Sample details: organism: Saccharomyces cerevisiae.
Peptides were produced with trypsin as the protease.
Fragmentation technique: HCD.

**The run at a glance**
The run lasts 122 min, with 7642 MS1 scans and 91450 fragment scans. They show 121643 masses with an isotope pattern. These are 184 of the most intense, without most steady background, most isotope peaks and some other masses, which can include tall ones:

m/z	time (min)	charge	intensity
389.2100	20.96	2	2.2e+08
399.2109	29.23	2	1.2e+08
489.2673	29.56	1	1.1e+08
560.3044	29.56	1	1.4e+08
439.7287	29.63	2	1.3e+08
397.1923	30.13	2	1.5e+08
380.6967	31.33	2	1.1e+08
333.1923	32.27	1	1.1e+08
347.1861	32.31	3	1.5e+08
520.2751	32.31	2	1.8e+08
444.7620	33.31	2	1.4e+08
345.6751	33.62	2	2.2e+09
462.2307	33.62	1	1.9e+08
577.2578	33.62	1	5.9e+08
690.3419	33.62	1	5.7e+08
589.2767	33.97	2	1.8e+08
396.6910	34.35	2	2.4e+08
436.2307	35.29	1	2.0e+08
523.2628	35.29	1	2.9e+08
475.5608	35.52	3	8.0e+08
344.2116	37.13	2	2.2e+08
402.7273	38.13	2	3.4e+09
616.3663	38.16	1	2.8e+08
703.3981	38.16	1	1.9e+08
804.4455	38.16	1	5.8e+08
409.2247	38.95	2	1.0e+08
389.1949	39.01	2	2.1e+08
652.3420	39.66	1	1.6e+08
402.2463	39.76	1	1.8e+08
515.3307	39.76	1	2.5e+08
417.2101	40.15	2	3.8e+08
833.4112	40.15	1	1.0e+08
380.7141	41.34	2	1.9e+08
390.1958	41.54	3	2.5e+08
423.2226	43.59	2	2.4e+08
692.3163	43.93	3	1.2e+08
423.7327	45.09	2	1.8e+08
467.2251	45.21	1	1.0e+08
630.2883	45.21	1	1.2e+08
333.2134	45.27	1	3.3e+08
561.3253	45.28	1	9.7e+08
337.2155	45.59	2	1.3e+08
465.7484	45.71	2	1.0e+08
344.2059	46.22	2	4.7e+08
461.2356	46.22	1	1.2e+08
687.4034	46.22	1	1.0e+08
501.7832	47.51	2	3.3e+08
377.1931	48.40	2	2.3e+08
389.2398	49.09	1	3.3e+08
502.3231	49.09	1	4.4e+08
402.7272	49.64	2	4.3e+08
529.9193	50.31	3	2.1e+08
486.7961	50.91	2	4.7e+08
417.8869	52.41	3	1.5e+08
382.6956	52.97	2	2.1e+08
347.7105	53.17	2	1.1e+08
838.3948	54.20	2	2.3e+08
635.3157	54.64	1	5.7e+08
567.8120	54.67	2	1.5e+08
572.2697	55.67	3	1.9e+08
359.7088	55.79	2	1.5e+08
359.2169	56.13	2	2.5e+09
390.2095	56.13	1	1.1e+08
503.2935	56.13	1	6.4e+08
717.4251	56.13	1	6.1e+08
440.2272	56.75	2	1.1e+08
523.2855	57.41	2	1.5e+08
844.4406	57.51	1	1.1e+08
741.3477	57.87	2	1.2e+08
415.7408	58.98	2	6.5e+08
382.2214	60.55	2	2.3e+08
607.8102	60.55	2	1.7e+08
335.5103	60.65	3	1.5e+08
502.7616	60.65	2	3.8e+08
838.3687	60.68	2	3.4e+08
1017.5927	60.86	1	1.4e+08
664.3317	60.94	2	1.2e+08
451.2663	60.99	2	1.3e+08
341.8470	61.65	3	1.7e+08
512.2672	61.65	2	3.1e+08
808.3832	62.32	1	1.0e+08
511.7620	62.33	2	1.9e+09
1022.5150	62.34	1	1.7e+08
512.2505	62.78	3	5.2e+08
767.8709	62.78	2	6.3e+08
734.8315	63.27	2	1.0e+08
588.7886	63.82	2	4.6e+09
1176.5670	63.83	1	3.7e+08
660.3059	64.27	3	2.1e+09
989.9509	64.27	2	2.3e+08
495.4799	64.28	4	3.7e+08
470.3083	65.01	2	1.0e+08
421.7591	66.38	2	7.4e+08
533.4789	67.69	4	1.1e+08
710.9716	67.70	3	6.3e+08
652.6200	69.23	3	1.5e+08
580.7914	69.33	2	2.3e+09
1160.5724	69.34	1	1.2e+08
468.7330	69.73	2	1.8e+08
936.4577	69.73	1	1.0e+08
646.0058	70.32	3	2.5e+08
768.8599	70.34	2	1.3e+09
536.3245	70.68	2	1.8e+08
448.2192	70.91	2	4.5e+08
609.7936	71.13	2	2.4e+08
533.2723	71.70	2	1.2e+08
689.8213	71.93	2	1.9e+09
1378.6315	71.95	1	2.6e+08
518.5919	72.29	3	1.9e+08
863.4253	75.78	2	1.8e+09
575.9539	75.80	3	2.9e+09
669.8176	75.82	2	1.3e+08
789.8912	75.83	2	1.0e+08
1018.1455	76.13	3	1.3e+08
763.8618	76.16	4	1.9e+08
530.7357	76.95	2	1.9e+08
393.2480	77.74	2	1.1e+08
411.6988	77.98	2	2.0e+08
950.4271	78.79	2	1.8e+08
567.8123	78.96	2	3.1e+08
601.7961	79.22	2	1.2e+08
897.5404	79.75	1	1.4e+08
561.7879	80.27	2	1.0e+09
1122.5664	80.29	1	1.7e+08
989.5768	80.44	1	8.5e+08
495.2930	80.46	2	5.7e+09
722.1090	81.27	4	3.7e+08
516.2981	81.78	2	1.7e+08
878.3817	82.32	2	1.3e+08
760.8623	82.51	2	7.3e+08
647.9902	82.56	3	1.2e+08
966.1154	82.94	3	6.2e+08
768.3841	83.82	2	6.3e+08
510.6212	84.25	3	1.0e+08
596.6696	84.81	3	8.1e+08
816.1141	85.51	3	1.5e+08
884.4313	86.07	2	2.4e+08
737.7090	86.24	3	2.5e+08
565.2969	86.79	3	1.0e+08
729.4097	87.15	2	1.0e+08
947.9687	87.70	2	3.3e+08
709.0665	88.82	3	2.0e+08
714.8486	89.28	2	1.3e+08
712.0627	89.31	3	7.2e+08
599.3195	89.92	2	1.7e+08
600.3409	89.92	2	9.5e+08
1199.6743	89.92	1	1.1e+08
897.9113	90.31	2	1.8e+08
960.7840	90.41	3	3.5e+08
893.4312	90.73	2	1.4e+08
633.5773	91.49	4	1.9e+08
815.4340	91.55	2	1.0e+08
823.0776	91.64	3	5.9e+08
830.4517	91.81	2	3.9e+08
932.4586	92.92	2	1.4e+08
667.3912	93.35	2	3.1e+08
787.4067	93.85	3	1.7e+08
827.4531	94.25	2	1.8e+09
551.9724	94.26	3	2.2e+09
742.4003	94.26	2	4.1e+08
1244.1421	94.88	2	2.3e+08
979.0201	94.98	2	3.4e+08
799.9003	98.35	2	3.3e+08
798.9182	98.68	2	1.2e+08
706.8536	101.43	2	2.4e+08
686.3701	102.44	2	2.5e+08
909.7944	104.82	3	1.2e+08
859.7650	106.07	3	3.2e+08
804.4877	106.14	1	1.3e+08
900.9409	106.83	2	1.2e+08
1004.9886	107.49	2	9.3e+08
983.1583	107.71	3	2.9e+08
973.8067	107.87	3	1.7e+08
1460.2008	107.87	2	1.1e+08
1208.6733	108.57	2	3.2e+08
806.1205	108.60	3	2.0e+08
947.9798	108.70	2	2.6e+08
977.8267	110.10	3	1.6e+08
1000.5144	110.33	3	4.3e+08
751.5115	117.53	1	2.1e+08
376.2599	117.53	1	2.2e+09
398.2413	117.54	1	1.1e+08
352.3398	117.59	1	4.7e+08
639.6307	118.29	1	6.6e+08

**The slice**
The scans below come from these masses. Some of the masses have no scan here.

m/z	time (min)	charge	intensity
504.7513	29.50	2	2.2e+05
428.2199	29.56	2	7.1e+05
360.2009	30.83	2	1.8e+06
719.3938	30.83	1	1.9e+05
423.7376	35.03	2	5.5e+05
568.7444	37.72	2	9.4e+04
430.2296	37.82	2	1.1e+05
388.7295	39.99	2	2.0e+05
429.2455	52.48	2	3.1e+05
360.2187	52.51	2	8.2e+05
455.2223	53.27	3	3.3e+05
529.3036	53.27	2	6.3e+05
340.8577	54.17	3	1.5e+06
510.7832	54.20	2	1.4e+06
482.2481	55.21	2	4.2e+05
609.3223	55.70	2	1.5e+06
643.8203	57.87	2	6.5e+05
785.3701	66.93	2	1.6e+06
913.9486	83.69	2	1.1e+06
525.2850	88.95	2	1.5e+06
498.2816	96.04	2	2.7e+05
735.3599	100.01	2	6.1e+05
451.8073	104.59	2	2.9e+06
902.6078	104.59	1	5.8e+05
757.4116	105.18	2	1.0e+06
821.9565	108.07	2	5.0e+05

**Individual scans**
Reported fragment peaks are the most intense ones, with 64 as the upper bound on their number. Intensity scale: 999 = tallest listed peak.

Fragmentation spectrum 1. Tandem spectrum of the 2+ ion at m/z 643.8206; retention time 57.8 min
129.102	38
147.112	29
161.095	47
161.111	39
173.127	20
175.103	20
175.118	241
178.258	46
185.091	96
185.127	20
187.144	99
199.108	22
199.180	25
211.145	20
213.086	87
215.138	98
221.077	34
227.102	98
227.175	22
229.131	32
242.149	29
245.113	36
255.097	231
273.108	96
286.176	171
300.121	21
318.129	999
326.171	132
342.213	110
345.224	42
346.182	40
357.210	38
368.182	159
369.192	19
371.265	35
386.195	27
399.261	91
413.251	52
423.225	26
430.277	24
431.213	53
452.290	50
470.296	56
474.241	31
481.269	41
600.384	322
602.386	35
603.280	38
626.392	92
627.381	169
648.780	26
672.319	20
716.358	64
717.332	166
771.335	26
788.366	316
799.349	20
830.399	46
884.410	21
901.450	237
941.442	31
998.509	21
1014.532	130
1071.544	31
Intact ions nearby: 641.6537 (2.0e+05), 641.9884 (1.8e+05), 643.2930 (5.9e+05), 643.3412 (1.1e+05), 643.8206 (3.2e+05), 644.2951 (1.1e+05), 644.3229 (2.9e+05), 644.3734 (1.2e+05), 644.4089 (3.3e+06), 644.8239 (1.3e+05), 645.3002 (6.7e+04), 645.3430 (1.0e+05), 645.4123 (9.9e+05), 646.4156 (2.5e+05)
Ranked matches: {"[Acetyl]-TEILANEQGNR": 0.80}
Assignments:
  175.118 y1
  346.182 y3
  474.241 y4
  603.280 y5
  717.332 y6
  788.366 y7
  901.450 y8
  1014.532 y9
  273.108 b2
  386.195 b3
  941.442 b8
  771.335 y7-NH3
  884.410 y8-NH3
  255.097 b2-H2O
  368.182 b3-H2O
  481.269 b4-H2O
  245.113 a2

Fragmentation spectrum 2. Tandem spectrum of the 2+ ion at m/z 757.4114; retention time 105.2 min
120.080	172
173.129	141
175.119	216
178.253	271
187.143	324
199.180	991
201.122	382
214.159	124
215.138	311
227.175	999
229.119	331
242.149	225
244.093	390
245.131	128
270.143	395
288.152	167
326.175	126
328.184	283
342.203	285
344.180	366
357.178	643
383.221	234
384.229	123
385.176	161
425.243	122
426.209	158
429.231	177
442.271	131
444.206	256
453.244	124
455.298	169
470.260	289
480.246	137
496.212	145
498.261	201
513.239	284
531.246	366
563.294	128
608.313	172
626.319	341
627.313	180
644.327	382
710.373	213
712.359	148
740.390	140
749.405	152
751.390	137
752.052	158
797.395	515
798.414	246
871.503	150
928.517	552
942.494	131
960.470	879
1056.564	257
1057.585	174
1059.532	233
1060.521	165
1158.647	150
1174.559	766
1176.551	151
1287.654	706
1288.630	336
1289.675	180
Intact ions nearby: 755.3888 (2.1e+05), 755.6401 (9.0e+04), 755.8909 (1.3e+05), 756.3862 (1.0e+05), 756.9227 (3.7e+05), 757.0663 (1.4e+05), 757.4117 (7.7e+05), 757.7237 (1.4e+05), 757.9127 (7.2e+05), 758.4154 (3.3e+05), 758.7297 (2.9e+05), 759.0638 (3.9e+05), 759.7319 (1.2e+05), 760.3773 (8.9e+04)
Ranked matches: {"LLIDVYSFDSTLK": 0.99}
Assignments:
  563.294 y5
  710.373 y6
  797.395 y7
  960.470 y8
  1059.532 y9
  1174.559 y10
  1287.654 y11
  644.327 y11++
  227.175 b2
  199.180 a2
  328.184 internal IDV
  342.203 internal LID
  120.080 imm(F)

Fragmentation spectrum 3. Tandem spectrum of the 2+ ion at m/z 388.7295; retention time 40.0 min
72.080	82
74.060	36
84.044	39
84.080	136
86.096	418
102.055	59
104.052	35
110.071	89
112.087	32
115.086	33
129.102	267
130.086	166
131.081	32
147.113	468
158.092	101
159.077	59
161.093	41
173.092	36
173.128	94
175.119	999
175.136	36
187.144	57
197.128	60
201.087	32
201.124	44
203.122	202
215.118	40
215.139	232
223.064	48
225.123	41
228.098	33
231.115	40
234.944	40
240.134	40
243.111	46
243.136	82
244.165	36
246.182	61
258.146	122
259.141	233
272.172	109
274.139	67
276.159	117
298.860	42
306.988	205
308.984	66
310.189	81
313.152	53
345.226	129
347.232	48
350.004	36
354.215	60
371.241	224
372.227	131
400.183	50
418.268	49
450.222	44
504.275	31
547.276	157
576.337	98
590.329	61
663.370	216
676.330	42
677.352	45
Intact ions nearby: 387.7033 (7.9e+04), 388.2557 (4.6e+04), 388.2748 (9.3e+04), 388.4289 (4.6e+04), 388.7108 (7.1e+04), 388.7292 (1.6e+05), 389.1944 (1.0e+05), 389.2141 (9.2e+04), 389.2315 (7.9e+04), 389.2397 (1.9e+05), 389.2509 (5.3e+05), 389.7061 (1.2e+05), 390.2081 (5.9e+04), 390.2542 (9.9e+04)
Ranked matches: {"ISSAATVK": 0.99}
Assignments:
  147.113 y1
  246.182 y2
  347.232 y3
  418.268 y4
  576.337 y6
  663.370 y7
  201.124 b2
  129.102 y1-H2O
  130.086 y1-NH3
  173.128 a2
  72.080 imm(V)
  74.060 imm(T)
  84.080 imm(K-NH3)
  86.096 imm(L/I)

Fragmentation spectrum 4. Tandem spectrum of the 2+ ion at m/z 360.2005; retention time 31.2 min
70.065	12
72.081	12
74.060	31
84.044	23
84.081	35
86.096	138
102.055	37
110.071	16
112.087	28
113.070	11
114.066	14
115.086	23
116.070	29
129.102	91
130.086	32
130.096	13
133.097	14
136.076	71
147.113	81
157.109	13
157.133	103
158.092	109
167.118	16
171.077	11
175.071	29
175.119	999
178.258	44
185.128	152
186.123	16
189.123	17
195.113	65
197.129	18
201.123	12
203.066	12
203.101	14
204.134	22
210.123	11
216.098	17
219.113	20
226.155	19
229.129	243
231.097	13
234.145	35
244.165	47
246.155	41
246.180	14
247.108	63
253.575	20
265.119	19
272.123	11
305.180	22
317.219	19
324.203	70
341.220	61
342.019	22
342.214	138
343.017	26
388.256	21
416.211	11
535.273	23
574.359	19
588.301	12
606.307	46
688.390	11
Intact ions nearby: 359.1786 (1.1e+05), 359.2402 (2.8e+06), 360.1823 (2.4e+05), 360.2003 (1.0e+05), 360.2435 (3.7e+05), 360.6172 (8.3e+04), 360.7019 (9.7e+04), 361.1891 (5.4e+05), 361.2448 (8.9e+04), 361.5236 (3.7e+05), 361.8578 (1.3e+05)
Ranked matches: {"IATEASK": 0.95}
Assignments:
  147.113 y1
  234.145 y2
  305.180 y3
  535.273 y5
  606.307 y6
  185.128 b2
  129.102 y1-H2O
  130.086 y1-NH3
  416.211 y4-H2O
  588.301 y6-H2O
  167.118 b2-H2O
  157.133 a2
  74.060 imm(T)
  84.044 imm(E-H2O)
  84.081 imm(K-NH3)
  86.096 imm(L/I)
  102.055 imm(E)

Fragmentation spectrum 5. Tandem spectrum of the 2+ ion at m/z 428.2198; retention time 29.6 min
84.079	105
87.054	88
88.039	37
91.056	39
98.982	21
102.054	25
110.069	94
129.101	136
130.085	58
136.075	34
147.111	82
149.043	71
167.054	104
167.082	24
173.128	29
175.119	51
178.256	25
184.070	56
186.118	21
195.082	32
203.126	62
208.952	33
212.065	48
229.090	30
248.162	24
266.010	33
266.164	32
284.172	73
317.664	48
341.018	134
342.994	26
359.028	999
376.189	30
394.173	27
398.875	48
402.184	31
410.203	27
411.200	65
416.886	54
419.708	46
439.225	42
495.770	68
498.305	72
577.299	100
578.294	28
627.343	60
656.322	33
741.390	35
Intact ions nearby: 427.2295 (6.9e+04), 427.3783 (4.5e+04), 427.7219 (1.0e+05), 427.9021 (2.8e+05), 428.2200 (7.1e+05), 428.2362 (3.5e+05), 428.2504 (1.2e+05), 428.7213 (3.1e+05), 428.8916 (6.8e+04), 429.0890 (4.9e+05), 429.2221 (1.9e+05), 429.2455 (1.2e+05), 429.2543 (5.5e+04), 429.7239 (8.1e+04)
Ranked matches: {"NNETLHK": 0.99}
Assignments:
  147.111 y1
  284.172 y2
  498.305 y4
  627.343 y5
  741.390 y6
  229.090 b2
  129.101 y1-H2O
  130.085 y1-NH3
  212.065 b2-NH3
  87.054 a1
  419.708 parent-NH3++
  84.079 imm(K-NH3)
  102.054 imm(E)
  110.069 imm(H)

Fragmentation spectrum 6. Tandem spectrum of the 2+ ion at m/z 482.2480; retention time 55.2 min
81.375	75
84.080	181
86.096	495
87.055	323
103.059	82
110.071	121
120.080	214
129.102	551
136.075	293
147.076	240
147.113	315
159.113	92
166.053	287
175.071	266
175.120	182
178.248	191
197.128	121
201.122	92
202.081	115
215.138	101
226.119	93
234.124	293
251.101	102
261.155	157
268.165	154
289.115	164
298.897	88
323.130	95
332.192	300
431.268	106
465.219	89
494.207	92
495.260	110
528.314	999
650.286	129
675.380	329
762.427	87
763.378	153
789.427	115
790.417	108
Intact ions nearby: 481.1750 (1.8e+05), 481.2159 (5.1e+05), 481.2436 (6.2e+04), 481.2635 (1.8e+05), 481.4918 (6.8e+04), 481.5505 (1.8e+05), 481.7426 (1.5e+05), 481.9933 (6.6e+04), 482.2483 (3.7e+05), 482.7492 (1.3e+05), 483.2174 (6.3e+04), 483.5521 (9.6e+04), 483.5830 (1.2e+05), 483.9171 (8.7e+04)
Ranked matches: {"SSNFPVANK": 0.99}
Assignments:
  147.113 y1
  261.155 y2
  332.192 y3
  528.314 y5
  675.380 y6
  789.427 y7
  175.071 b2
  289.115 b3
  129.102 y1-H2O
  147.076 a2
  268.165 internal PVA
  84.080 imm(K-NH3)
  87.055 imm(N)
  120.080 imm(F)

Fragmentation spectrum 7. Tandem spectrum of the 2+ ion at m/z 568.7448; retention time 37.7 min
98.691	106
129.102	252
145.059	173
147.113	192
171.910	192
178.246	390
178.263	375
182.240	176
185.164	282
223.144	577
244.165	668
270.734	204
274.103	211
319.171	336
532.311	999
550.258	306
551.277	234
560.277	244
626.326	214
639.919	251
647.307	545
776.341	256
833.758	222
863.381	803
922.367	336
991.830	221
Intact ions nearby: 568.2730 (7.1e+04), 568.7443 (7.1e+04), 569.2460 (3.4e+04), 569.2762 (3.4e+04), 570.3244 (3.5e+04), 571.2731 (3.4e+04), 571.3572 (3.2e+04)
Ranked matches: {"SGESEDNVSGR": 0.99}
Assignments:
  319.171 y3
  647.307 y6
  776.341 y7
  863.381 y8
  145.059 b2
  274.103 b3

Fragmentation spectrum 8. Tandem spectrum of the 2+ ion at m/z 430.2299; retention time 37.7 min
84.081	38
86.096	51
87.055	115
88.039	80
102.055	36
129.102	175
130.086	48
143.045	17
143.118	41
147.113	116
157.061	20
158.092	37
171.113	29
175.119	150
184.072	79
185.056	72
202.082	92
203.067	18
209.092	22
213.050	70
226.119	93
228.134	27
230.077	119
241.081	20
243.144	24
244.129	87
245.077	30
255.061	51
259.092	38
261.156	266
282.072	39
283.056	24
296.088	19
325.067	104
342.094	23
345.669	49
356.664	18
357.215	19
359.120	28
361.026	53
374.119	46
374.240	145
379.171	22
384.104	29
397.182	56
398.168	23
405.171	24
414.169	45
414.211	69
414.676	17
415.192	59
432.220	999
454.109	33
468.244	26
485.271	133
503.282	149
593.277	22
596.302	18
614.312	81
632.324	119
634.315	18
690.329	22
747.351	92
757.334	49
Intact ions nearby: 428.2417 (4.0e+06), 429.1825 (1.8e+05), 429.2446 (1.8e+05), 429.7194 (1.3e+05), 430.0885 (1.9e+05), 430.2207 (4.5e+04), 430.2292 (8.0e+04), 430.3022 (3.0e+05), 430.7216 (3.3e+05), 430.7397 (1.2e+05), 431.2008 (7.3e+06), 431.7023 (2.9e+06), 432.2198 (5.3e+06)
Ranked matches: {"QVEELNK": 0.90}
Assignments:
  147.113 y1
  261.156 y2
  374.240 y3
  503.282 y4
  632.324 y5
  228.134 b2
  129.102 y1-H2O
  130.086 y1-NH3
  243.144 y2-H2O
  244.129 y2-NH3
  357.215 y3-NH3
  485.271 y4-H2O
  614.312 y5-H2O
  84.081 imm(K-NH3)
  86.096 imm(L/I)
  87.055 imm(N)
  102.055 imm(E)

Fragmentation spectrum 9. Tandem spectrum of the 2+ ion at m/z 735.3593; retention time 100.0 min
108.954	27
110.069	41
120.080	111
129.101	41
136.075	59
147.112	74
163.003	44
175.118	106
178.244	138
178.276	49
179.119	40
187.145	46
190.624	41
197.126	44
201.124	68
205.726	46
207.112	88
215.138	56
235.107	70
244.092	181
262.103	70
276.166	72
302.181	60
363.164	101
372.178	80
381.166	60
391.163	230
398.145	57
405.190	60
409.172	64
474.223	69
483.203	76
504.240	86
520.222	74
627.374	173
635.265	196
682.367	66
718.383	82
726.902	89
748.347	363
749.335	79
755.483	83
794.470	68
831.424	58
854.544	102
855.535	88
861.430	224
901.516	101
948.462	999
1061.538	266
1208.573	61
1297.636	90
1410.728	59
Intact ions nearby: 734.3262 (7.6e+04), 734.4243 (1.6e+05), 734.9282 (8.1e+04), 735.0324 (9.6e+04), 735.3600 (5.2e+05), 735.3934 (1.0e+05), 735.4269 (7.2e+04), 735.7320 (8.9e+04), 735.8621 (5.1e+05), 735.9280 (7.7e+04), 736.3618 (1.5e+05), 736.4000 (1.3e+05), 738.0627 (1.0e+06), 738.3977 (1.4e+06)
Ranked matches: {"SSSFISILDDETR": 0.99}
Assignments:
  175.118 y1
  276.166 y2
  635.265 y5
  748.347 y6
  861.430 y7
  948.462 y8
  1061.538 y9
  262.103 b3
  409.172 b4
  244.092 b3-H2O
  391.163 b4-H2O
  504.240 b5-H2O
  201.124 internal IS
  207.112 internal SF-CO
  235.107 internal SF
  120.080 imm(F)

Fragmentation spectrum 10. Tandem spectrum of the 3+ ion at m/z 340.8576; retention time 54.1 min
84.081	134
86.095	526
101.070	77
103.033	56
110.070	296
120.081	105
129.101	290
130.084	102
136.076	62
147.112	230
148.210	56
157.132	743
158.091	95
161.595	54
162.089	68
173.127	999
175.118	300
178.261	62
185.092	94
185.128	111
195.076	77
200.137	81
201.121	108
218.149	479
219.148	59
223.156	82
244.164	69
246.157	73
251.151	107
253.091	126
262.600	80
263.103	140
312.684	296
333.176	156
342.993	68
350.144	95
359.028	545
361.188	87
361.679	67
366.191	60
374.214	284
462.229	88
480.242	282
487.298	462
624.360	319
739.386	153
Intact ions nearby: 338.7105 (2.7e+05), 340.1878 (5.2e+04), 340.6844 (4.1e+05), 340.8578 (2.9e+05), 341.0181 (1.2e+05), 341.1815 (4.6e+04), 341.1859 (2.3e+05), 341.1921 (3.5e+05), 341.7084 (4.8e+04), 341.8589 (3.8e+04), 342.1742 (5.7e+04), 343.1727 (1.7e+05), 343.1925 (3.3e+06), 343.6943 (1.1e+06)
Ranked matches: {"AIPDHLQAR": 0.99}
Assignments:
  175.118 y1
  246.157 y2
  374.214 y3
  487.298 y4
  624.360 y5
  312.684 y5++
  739.386 y6
  185.128 b2
  158.091 y1-NH3
  361.188 y6-H2O++
  361.679 y6-NH3++
  157.132 a2
  223.156 internal HL-CO
  251.151 internal HL
  253.091 internal DH
  350.144 internal PDH
  86.095 imm(L/I)
  101.070 imm(Q)
  110.070 imm(H)

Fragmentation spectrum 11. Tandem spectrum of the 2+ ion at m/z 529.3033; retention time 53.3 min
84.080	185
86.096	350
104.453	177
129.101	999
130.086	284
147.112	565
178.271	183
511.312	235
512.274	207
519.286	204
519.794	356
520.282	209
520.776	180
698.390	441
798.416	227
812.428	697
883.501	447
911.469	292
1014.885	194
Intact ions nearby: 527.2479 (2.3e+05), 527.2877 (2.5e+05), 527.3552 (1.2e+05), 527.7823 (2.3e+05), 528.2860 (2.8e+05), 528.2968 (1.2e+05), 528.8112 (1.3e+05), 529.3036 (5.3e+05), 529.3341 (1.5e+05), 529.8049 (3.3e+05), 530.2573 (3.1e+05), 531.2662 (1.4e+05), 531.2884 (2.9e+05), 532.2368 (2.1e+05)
Ranked matches: no peptide assigned

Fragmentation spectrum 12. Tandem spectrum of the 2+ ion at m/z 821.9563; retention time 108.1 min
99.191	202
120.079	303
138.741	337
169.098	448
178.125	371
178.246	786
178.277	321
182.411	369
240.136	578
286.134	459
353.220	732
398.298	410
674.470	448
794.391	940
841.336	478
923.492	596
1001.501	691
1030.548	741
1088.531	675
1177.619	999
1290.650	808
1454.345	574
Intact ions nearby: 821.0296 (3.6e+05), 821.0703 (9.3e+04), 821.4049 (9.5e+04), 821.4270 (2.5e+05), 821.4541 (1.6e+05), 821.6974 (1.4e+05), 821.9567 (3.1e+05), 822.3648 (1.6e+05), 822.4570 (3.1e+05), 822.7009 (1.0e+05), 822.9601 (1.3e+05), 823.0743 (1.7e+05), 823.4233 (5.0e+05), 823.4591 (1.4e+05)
Ranked matches: {"APAIIFIDELDAIGGK": 0.90}
Assignments:
  1030.548 y10
  1177.619 y11
  169.098 b2
  240.136 b3
  353.220 b4
  120.079 imm(F)

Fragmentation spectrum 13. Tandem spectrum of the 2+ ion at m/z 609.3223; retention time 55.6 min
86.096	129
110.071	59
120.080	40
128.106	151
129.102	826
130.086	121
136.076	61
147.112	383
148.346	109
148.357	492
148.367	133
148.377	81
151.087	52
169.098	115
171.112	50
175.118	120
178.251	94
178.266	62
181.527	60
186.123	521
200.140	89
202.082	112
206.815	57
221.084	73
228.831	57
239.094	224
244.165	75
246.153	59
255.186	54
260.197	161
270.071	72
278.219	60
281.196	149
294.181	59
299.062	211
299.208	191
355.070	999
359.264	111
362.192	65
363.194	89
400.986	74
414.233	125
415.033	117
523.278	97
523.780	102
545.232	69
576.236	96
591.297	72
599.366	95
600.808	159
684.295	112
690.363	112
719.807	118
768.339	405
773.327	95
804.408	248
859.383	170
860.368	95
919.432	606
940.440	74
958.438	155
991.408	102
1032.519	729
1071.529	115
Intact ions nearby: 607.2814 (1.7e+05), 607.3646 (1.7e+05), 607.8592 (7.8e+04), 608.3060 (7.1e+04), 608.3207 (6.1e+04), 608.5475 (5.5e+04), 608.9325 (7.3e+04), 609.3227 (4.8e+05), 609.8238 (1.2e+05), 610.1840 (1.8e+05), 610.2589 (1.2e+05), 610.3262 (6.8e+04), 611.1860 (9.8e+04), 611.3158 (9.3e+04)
Ranked matches: {"GKLDNTDDVIK": 0.99}
Assignments:
  147.112 y1
  260.197 y2
  359.264 y3
  690.363 y6
  804.408 y7
  919.432 y8
  1032.519 y9
  186.123 b2
  299.208 b3
  414.233 b4
  859.383 b8
  958.438 b9
  1071.529 b10
  129.102 y1-H2O
  130.086 y1-NH3
  169.098 b2-NH3
  281.196 b3-H2O
  940.440 b9-H2O
  600.808 parent-NH3++
  86.096 imm(L/I)

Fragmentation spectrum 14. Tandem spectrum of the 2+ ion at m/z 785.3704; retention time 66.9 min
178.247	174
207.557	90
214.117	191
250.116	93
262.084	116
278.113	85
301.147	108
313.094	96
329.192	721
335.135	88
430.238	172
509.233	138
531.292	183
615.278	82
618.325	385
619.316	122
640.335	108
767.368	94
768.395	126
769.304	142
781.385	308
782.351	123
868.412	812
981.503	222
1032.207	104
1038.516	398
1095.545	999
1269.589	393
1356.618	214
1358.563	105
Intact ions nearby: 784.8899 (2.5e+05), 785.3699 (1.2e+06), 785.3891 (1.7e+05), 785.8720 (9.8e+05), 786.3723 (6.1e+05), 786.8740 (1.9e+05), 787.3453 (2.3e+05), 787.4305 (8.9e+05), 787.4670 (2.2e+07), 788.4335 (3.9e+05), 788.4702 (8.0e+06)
Ranked matches: {"GGVSC[+71.0371]GGLSYSTTPGR": 0.90}
Assignments:
  329.192 y3
  430.238 y4
  531.292 y5
  618.325 y6
  781.385 y7
  868.412 y8
  981.503 y9
  1038.516 y10
  1095.545 y11
  1269.589 y12
  1356.618 y13
  214.117 b3
  301.147 b4
  262.084 internal SC[+71.0371]

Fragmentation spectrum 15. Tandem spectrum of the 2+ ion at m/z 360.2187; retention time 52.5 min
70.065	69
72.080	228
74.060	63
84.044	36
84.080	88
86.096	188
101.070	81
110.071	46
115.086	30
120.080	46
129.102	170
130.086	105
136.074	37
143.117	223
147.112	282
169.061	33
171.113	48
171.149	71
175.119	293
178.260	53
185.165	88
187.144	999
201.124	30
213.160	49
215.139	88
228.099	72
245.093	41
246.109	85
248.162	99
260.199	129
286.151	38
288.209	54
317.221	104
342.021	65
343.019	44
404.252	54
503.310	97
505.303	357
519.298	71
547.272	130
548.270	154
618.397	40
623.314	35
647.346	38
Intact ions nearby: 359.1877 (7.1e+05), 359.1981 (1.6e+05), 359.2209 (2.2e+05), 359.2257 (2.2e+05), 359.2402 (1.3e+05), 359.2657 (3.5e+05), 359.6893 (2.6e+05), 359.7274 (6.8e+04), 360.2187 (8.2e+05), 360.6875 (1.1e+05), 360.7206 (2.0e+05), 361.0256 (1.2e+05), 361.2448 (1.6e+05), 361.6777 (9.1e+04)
Ranked matches: {"TITSGLK": 0.95}
Assignments:
  147.112 y1
  260.199 y2
  317.221 y3
  404.252 y4
  505.303 y5
  618.397 y6
  215.139 b2
  129.102 y1-H2O
  130.086 y1-NH3
  74.060 a1
  187.144 a2
  143.117 internal GL-CO
  171.113 internal GL
  228.099 internal TSG-H2O
  246.109 internal TSG
  84.080 imm(K-NH3)
  86.096 imm(L/I)

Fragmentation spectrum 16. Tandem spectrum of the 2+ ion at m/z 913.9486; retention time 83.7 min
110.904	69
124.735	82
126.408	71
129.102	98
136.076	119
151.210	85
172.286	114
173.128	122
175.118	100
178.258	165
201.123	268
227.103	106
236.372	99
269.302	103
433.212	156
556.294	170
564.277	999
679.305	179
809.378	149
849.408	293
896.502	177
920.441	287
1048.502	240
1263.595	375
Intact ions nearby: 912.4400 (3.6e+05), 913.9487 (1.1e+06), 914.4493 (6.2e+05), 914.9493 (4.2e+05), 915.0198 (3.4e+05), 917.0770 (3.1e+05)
Ranked matches: {"TVYSLSQQAGLDPYER": 0.99}
Assignments:
  175.118 y1
  564.277 y4
  679.305 y5
  849.408 y7
  920.441 y8
  1048.502 y9
  1263.595 y11
  201.123 b2
  433.212 b4-H2O
  173.128 a2
  136.076 imm(Y)

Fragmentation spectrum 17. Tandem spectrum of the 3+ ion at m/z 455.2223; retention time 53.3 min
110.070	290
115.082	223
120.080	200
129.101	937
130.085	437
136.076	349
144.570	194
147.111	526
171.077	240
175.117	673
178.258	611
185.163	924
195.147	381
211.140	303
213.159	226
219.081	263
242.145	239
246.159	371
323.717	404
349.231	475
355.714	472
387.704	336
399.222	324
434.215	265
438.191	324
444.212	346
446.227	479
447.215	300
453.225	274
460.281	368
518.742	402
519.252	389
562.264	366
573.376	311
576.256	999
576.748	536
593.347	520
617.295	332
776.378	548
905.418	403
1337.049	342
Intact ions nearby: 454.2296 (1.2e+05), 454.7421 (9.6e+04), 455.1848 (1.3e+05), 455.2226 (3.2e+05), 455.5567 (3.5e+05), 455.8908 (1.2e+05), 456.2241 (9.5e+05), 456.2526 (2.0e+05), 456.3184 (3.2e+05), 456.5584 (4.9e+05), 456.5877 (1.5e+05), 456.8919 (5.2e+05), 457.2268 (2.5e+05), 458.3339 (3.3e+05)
Ranked matches: {"LVDMESDKAEAR": 0.99}
Assignments:
  175.117 y1
  246.159 y2
  446.227 y4
  776.378 y7
  905.418 y8
  453.225 y8++
  518.742 y9++
  576.256 y10++
  213.159 b2
  444.212 y8-H2O++
  195.147 b2-H2O
  185.163 a2

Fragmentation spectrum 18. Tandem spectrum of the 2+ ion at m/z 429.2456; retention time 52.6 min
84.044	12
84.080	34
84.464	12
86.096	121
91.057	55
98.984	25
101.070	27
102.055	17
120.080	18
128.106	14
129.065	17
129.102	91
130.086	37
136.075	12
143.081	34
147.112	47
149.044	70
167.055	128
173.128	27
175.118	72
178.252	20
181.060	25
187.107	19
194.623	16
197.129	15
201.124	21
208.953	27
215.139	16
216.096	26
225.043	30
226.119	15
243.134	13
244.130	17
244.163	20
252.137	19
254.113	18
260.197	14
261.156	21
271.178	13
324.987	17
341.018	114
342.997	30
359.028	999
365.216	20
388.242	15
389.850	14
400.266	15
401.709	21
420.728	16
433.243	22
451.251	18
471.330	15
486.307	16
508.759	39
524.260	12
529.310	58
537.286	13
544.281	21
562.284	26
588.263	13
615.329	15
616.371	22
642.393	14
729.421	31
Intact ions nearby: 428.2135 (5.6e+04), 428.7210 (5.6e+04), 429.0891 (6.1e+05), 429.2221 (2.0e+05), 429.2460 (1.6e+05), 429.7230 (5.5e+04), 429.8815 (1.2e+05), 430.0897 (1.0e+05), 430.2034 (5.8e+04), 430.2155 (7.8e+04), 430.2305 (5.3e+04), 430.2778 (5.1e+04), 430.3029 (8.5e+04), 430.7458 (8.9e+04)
Ranked matches: {"GASIERPK": 0.85}
Assignments:
  147.112 y1
  244.163 y2
  400.266 y3
  529.310 y4
  642.393 y5
  729.421 y6
  365.216 y6++
  129.065 b2
  216.096 b3
  129.102 y1-H2O
  130.086 y1-NH3
  101.070 a2
  420.728 parent-NH3++
  84.044 imm(E-H2O)
  84.080 imm(K-NH3)
  86.096 imm(L/I)
  102.055 imm(E)

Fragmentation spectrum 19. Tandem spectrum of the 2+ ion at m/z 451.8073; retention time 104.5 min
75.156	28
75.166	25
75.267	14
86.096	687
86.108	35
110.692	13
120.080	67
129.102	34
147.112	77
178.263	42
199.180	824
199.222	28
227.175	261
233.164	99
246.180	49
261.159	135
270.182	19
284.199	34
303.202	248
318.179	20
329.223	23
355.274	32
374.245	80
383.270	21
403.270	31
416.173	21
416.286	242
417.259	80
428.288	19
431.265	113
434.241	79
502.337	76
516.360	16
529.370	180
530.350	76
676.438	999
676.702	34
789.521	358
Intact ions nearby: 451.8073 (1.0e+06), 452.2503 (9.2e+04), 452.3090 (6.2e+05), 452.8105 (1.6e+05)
Ranked matches: {"ILFLLGVK": 0.99}
Assignments:
  147.112 y1
  246.180 y2
  303.202 y3
  416.286 y4
  529.370 y5
  676.438 y6
  789.521 y7
  227.175 b2
  374.245 b3
  129.102 y1-H2O
  199.180 a2
  233.164 internal LF-CO
  261.159 internal LF
  270.182 internal LGV
  284.199 internal LLG
  431.265 internal FLLG
  86.096 imm(L/I)
  120.080 imm(F)

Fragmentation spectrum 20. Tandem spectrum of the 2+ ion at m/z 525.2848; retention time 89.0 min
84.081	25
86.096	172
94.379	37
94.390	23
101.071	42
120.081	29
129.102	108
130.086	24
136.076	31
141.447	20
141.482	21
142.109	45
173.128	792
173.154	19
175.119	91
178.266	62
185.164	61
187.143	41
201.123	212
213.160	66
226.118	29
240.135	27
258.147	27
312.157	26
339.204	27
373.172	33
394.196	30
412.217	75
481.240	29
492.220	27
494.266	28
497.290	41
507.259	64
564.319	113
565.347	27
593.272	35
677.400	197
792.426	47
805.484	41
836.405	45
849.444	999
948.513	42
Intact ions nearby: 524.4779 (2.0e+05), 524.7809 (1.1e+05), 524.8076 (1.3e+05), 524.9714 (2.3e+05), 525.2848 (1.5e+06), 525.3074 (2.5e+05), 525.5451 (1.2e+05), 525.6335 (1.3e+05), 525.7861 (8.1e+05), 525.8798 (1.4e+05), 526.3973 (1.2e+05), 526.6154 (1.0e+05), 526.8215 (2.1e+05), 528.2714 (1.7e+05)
Ranked matches: {"TVGDLFLER": 0.99}
Assignments:
  175.119 y1
  564.319 y4
  677.400 y5
  339.204 y5++
  792.426 y6
  849.444 y7
  948.513 y8
  201.123 b2
  258.147 b3
  373.172 b4
  240.135 b3-H2O
  173.128 a2
  86.096 imm(L/I)
  120.081 imm(F)

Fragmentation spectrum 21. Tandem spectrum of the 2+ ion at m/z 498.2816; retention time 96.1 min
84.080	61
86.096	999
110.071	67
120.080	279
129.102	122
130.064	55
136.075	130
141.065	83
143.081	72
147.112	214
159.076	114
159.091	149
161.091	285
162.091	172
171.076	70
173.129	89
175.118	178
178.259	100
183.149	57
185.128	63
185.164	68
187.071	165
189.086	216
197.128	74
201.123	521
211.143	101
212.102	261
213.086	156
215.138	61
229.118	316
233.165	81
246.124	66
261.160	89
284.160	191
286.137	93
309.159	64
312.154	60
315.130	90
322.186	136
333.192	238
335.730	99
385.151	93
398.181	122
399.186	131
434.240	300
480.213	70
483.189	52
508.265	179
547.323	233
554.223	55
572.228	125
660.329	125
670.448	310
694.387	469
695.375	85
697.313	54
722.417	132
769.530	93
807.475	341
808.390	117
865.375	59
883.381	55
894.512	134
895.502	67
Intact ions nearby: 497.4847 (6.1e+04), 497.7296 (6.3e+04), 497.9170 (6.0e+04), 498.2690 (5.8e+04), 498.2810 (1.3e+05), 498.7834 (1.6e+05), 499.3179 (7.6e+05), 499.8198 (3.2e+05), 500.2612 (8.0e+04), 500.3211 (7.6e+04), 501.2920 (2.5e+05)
Ranked matches: {"TSLFITWK": 0.99}
Assignments:
  147.112 y1
  333.192 y2
  434.240 y3
  547.323 y4
  694.387 y5
  807.475 y6
  894.512 y7
  189.086 b2
  129.102 y1-H2O
  171.076 b2-H2O
  284.160 b3-H2O
  161.091 a2
  173.129 internal SL-CO
  197.128 internal IT-H2O
  201.123 internal SL
  215.138 internal IT
  233.165 internal LF-CO
  261.160 internal LF
  84.080 imm(K-NH3)
  86.096 imm(L/I)
  120.080 imm(F)
  159.091 imm(W)

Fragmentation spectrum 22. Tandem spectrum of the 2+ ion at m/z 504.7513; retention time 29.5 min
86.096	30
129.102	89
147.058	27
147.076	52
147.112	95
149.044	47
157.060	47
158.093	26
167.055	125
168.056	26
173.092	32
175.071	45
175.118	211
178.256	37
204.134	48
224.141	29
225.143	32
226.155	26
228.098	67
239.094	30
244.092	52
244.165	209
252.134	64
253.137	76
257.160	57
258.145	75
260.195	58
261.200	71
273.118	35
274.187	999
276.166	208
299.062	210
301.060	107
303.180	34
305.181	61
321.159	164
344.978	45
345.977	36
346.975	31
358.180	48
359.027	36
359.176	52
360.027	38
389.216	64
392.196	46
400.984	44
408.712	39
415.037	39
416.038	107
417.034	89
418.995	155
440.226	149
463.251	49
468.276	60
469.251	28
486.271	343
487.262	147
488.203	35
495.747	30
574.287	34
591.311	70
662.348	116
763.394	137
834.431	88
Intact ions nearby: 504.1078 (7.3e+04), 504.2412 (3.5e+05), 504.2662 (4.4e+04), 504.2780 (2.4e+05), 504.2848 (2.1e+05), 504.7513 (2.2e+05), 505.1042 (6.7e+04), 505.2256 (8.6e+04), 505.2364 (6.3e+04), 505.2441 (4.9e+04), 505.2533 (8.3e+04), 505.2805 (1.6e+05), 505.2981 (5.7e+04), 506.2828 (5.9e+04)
Ranked matches: {"SSATAQSATGK": 0.99}
Assignments:
  147.112 y1
  204.134 y2
  305.181 y3
  463.251 y5
  591.311 y6
  662.348 y7
  763.394 y8
  834.431 y9
  175.071 b2
  129.102 y1-H2O
  574.287 y6-NH3
  408.712 y9-H2O++
  157.060 b2-H2O
  228.098 b3-H2O
  147.076 a2
  495.747 parent-H2O++

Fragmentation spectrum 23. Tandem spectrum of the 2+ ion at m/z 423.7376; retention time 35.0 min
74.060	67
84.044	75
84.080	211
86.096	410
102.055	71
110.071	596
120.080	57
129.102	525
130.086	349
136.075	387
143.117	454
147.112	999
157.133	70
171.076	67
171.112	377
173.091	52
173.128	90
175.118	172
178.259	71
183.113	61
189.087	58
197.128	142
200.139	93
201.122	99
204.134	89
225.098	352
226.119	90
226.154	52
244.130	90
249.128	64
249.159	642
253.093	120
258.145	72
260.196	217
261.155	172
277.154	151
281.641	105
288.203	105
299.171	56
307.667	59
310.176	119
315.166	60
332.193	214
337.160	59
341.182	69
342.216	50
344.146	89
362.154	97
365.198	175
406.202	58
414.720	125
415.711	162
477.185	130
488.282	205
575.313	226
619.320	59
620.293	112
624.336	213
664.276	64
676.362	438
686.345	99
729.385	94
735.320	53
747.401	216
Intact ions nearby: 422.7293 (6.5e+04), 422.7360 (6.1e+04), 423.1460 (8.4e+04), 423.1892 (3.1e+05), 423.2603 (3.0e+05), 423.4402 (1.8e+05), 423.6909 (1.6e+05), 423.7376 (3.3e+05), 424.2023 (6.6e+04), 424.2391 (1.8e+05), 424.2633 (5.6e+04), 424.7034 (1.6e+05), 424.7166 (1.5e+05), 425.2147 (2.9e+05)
Ranked matches: {"VATSGVANK": 0.99}
Assignments:
  147.112 y1
  261.155 y2
  332.193 y3
  488.282 y5
  575.313 y6
  676.362 y7
  747.401 y8
  171.112 b2
  129.102 y1-H2O
  130.086 y1-NH3
  244.130 y2-NH3
  315.166 y3-NH3
  729.385 y8-H2O
  365.198 y8-H2O++
  341.182 b4-H2O
  143.117 a2
  74.060 imm(T)
  84.080 imm(K-NH3)

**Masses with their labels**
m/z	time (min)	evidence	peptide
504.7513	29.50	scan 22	SSATAQSATGK
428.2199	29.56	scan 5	NNETLHK
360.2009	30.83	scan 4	IATEASK
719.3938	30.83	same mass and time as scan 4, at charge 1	IATEASK
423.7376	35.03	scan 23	VATSGVANK
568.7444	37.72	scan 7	SGESEDNVSGR
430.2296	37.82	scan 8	QVEELNK
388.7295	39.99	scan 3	ISSAATVK
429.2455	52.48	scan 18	GASIERPK
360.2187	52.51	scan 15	TITSGLK
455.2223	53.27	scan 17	LVDMESDKAEAR
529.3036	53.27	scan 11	unknown
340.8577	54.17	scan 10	AIPDHLQAR
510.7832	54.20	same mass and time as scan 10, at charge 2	AIPDHLQAR
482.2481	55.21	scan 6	SSNFPVANK
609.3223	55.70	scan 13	GKLDNTDDVIK
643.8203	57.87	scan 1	[Acetyl]-TEILANEQGNR (uncertain)
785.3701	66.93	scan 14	GGVSC[+71.0371]GGLSYSTTPGR
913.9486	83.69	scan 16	TVYSLSQQAGLDPYER
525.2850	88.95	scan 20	TVGDLFLER
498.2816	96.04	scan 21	TSLFITWK
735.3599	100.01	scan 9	SSSFISILDDETR
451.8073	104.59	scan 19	ILFLLGVK
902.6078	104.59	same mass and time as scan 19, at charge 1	ILFLLGVK
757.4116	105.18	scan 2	LLIDVYSFDSTLK
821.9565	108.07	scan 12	APAIIFIDELDAIGGK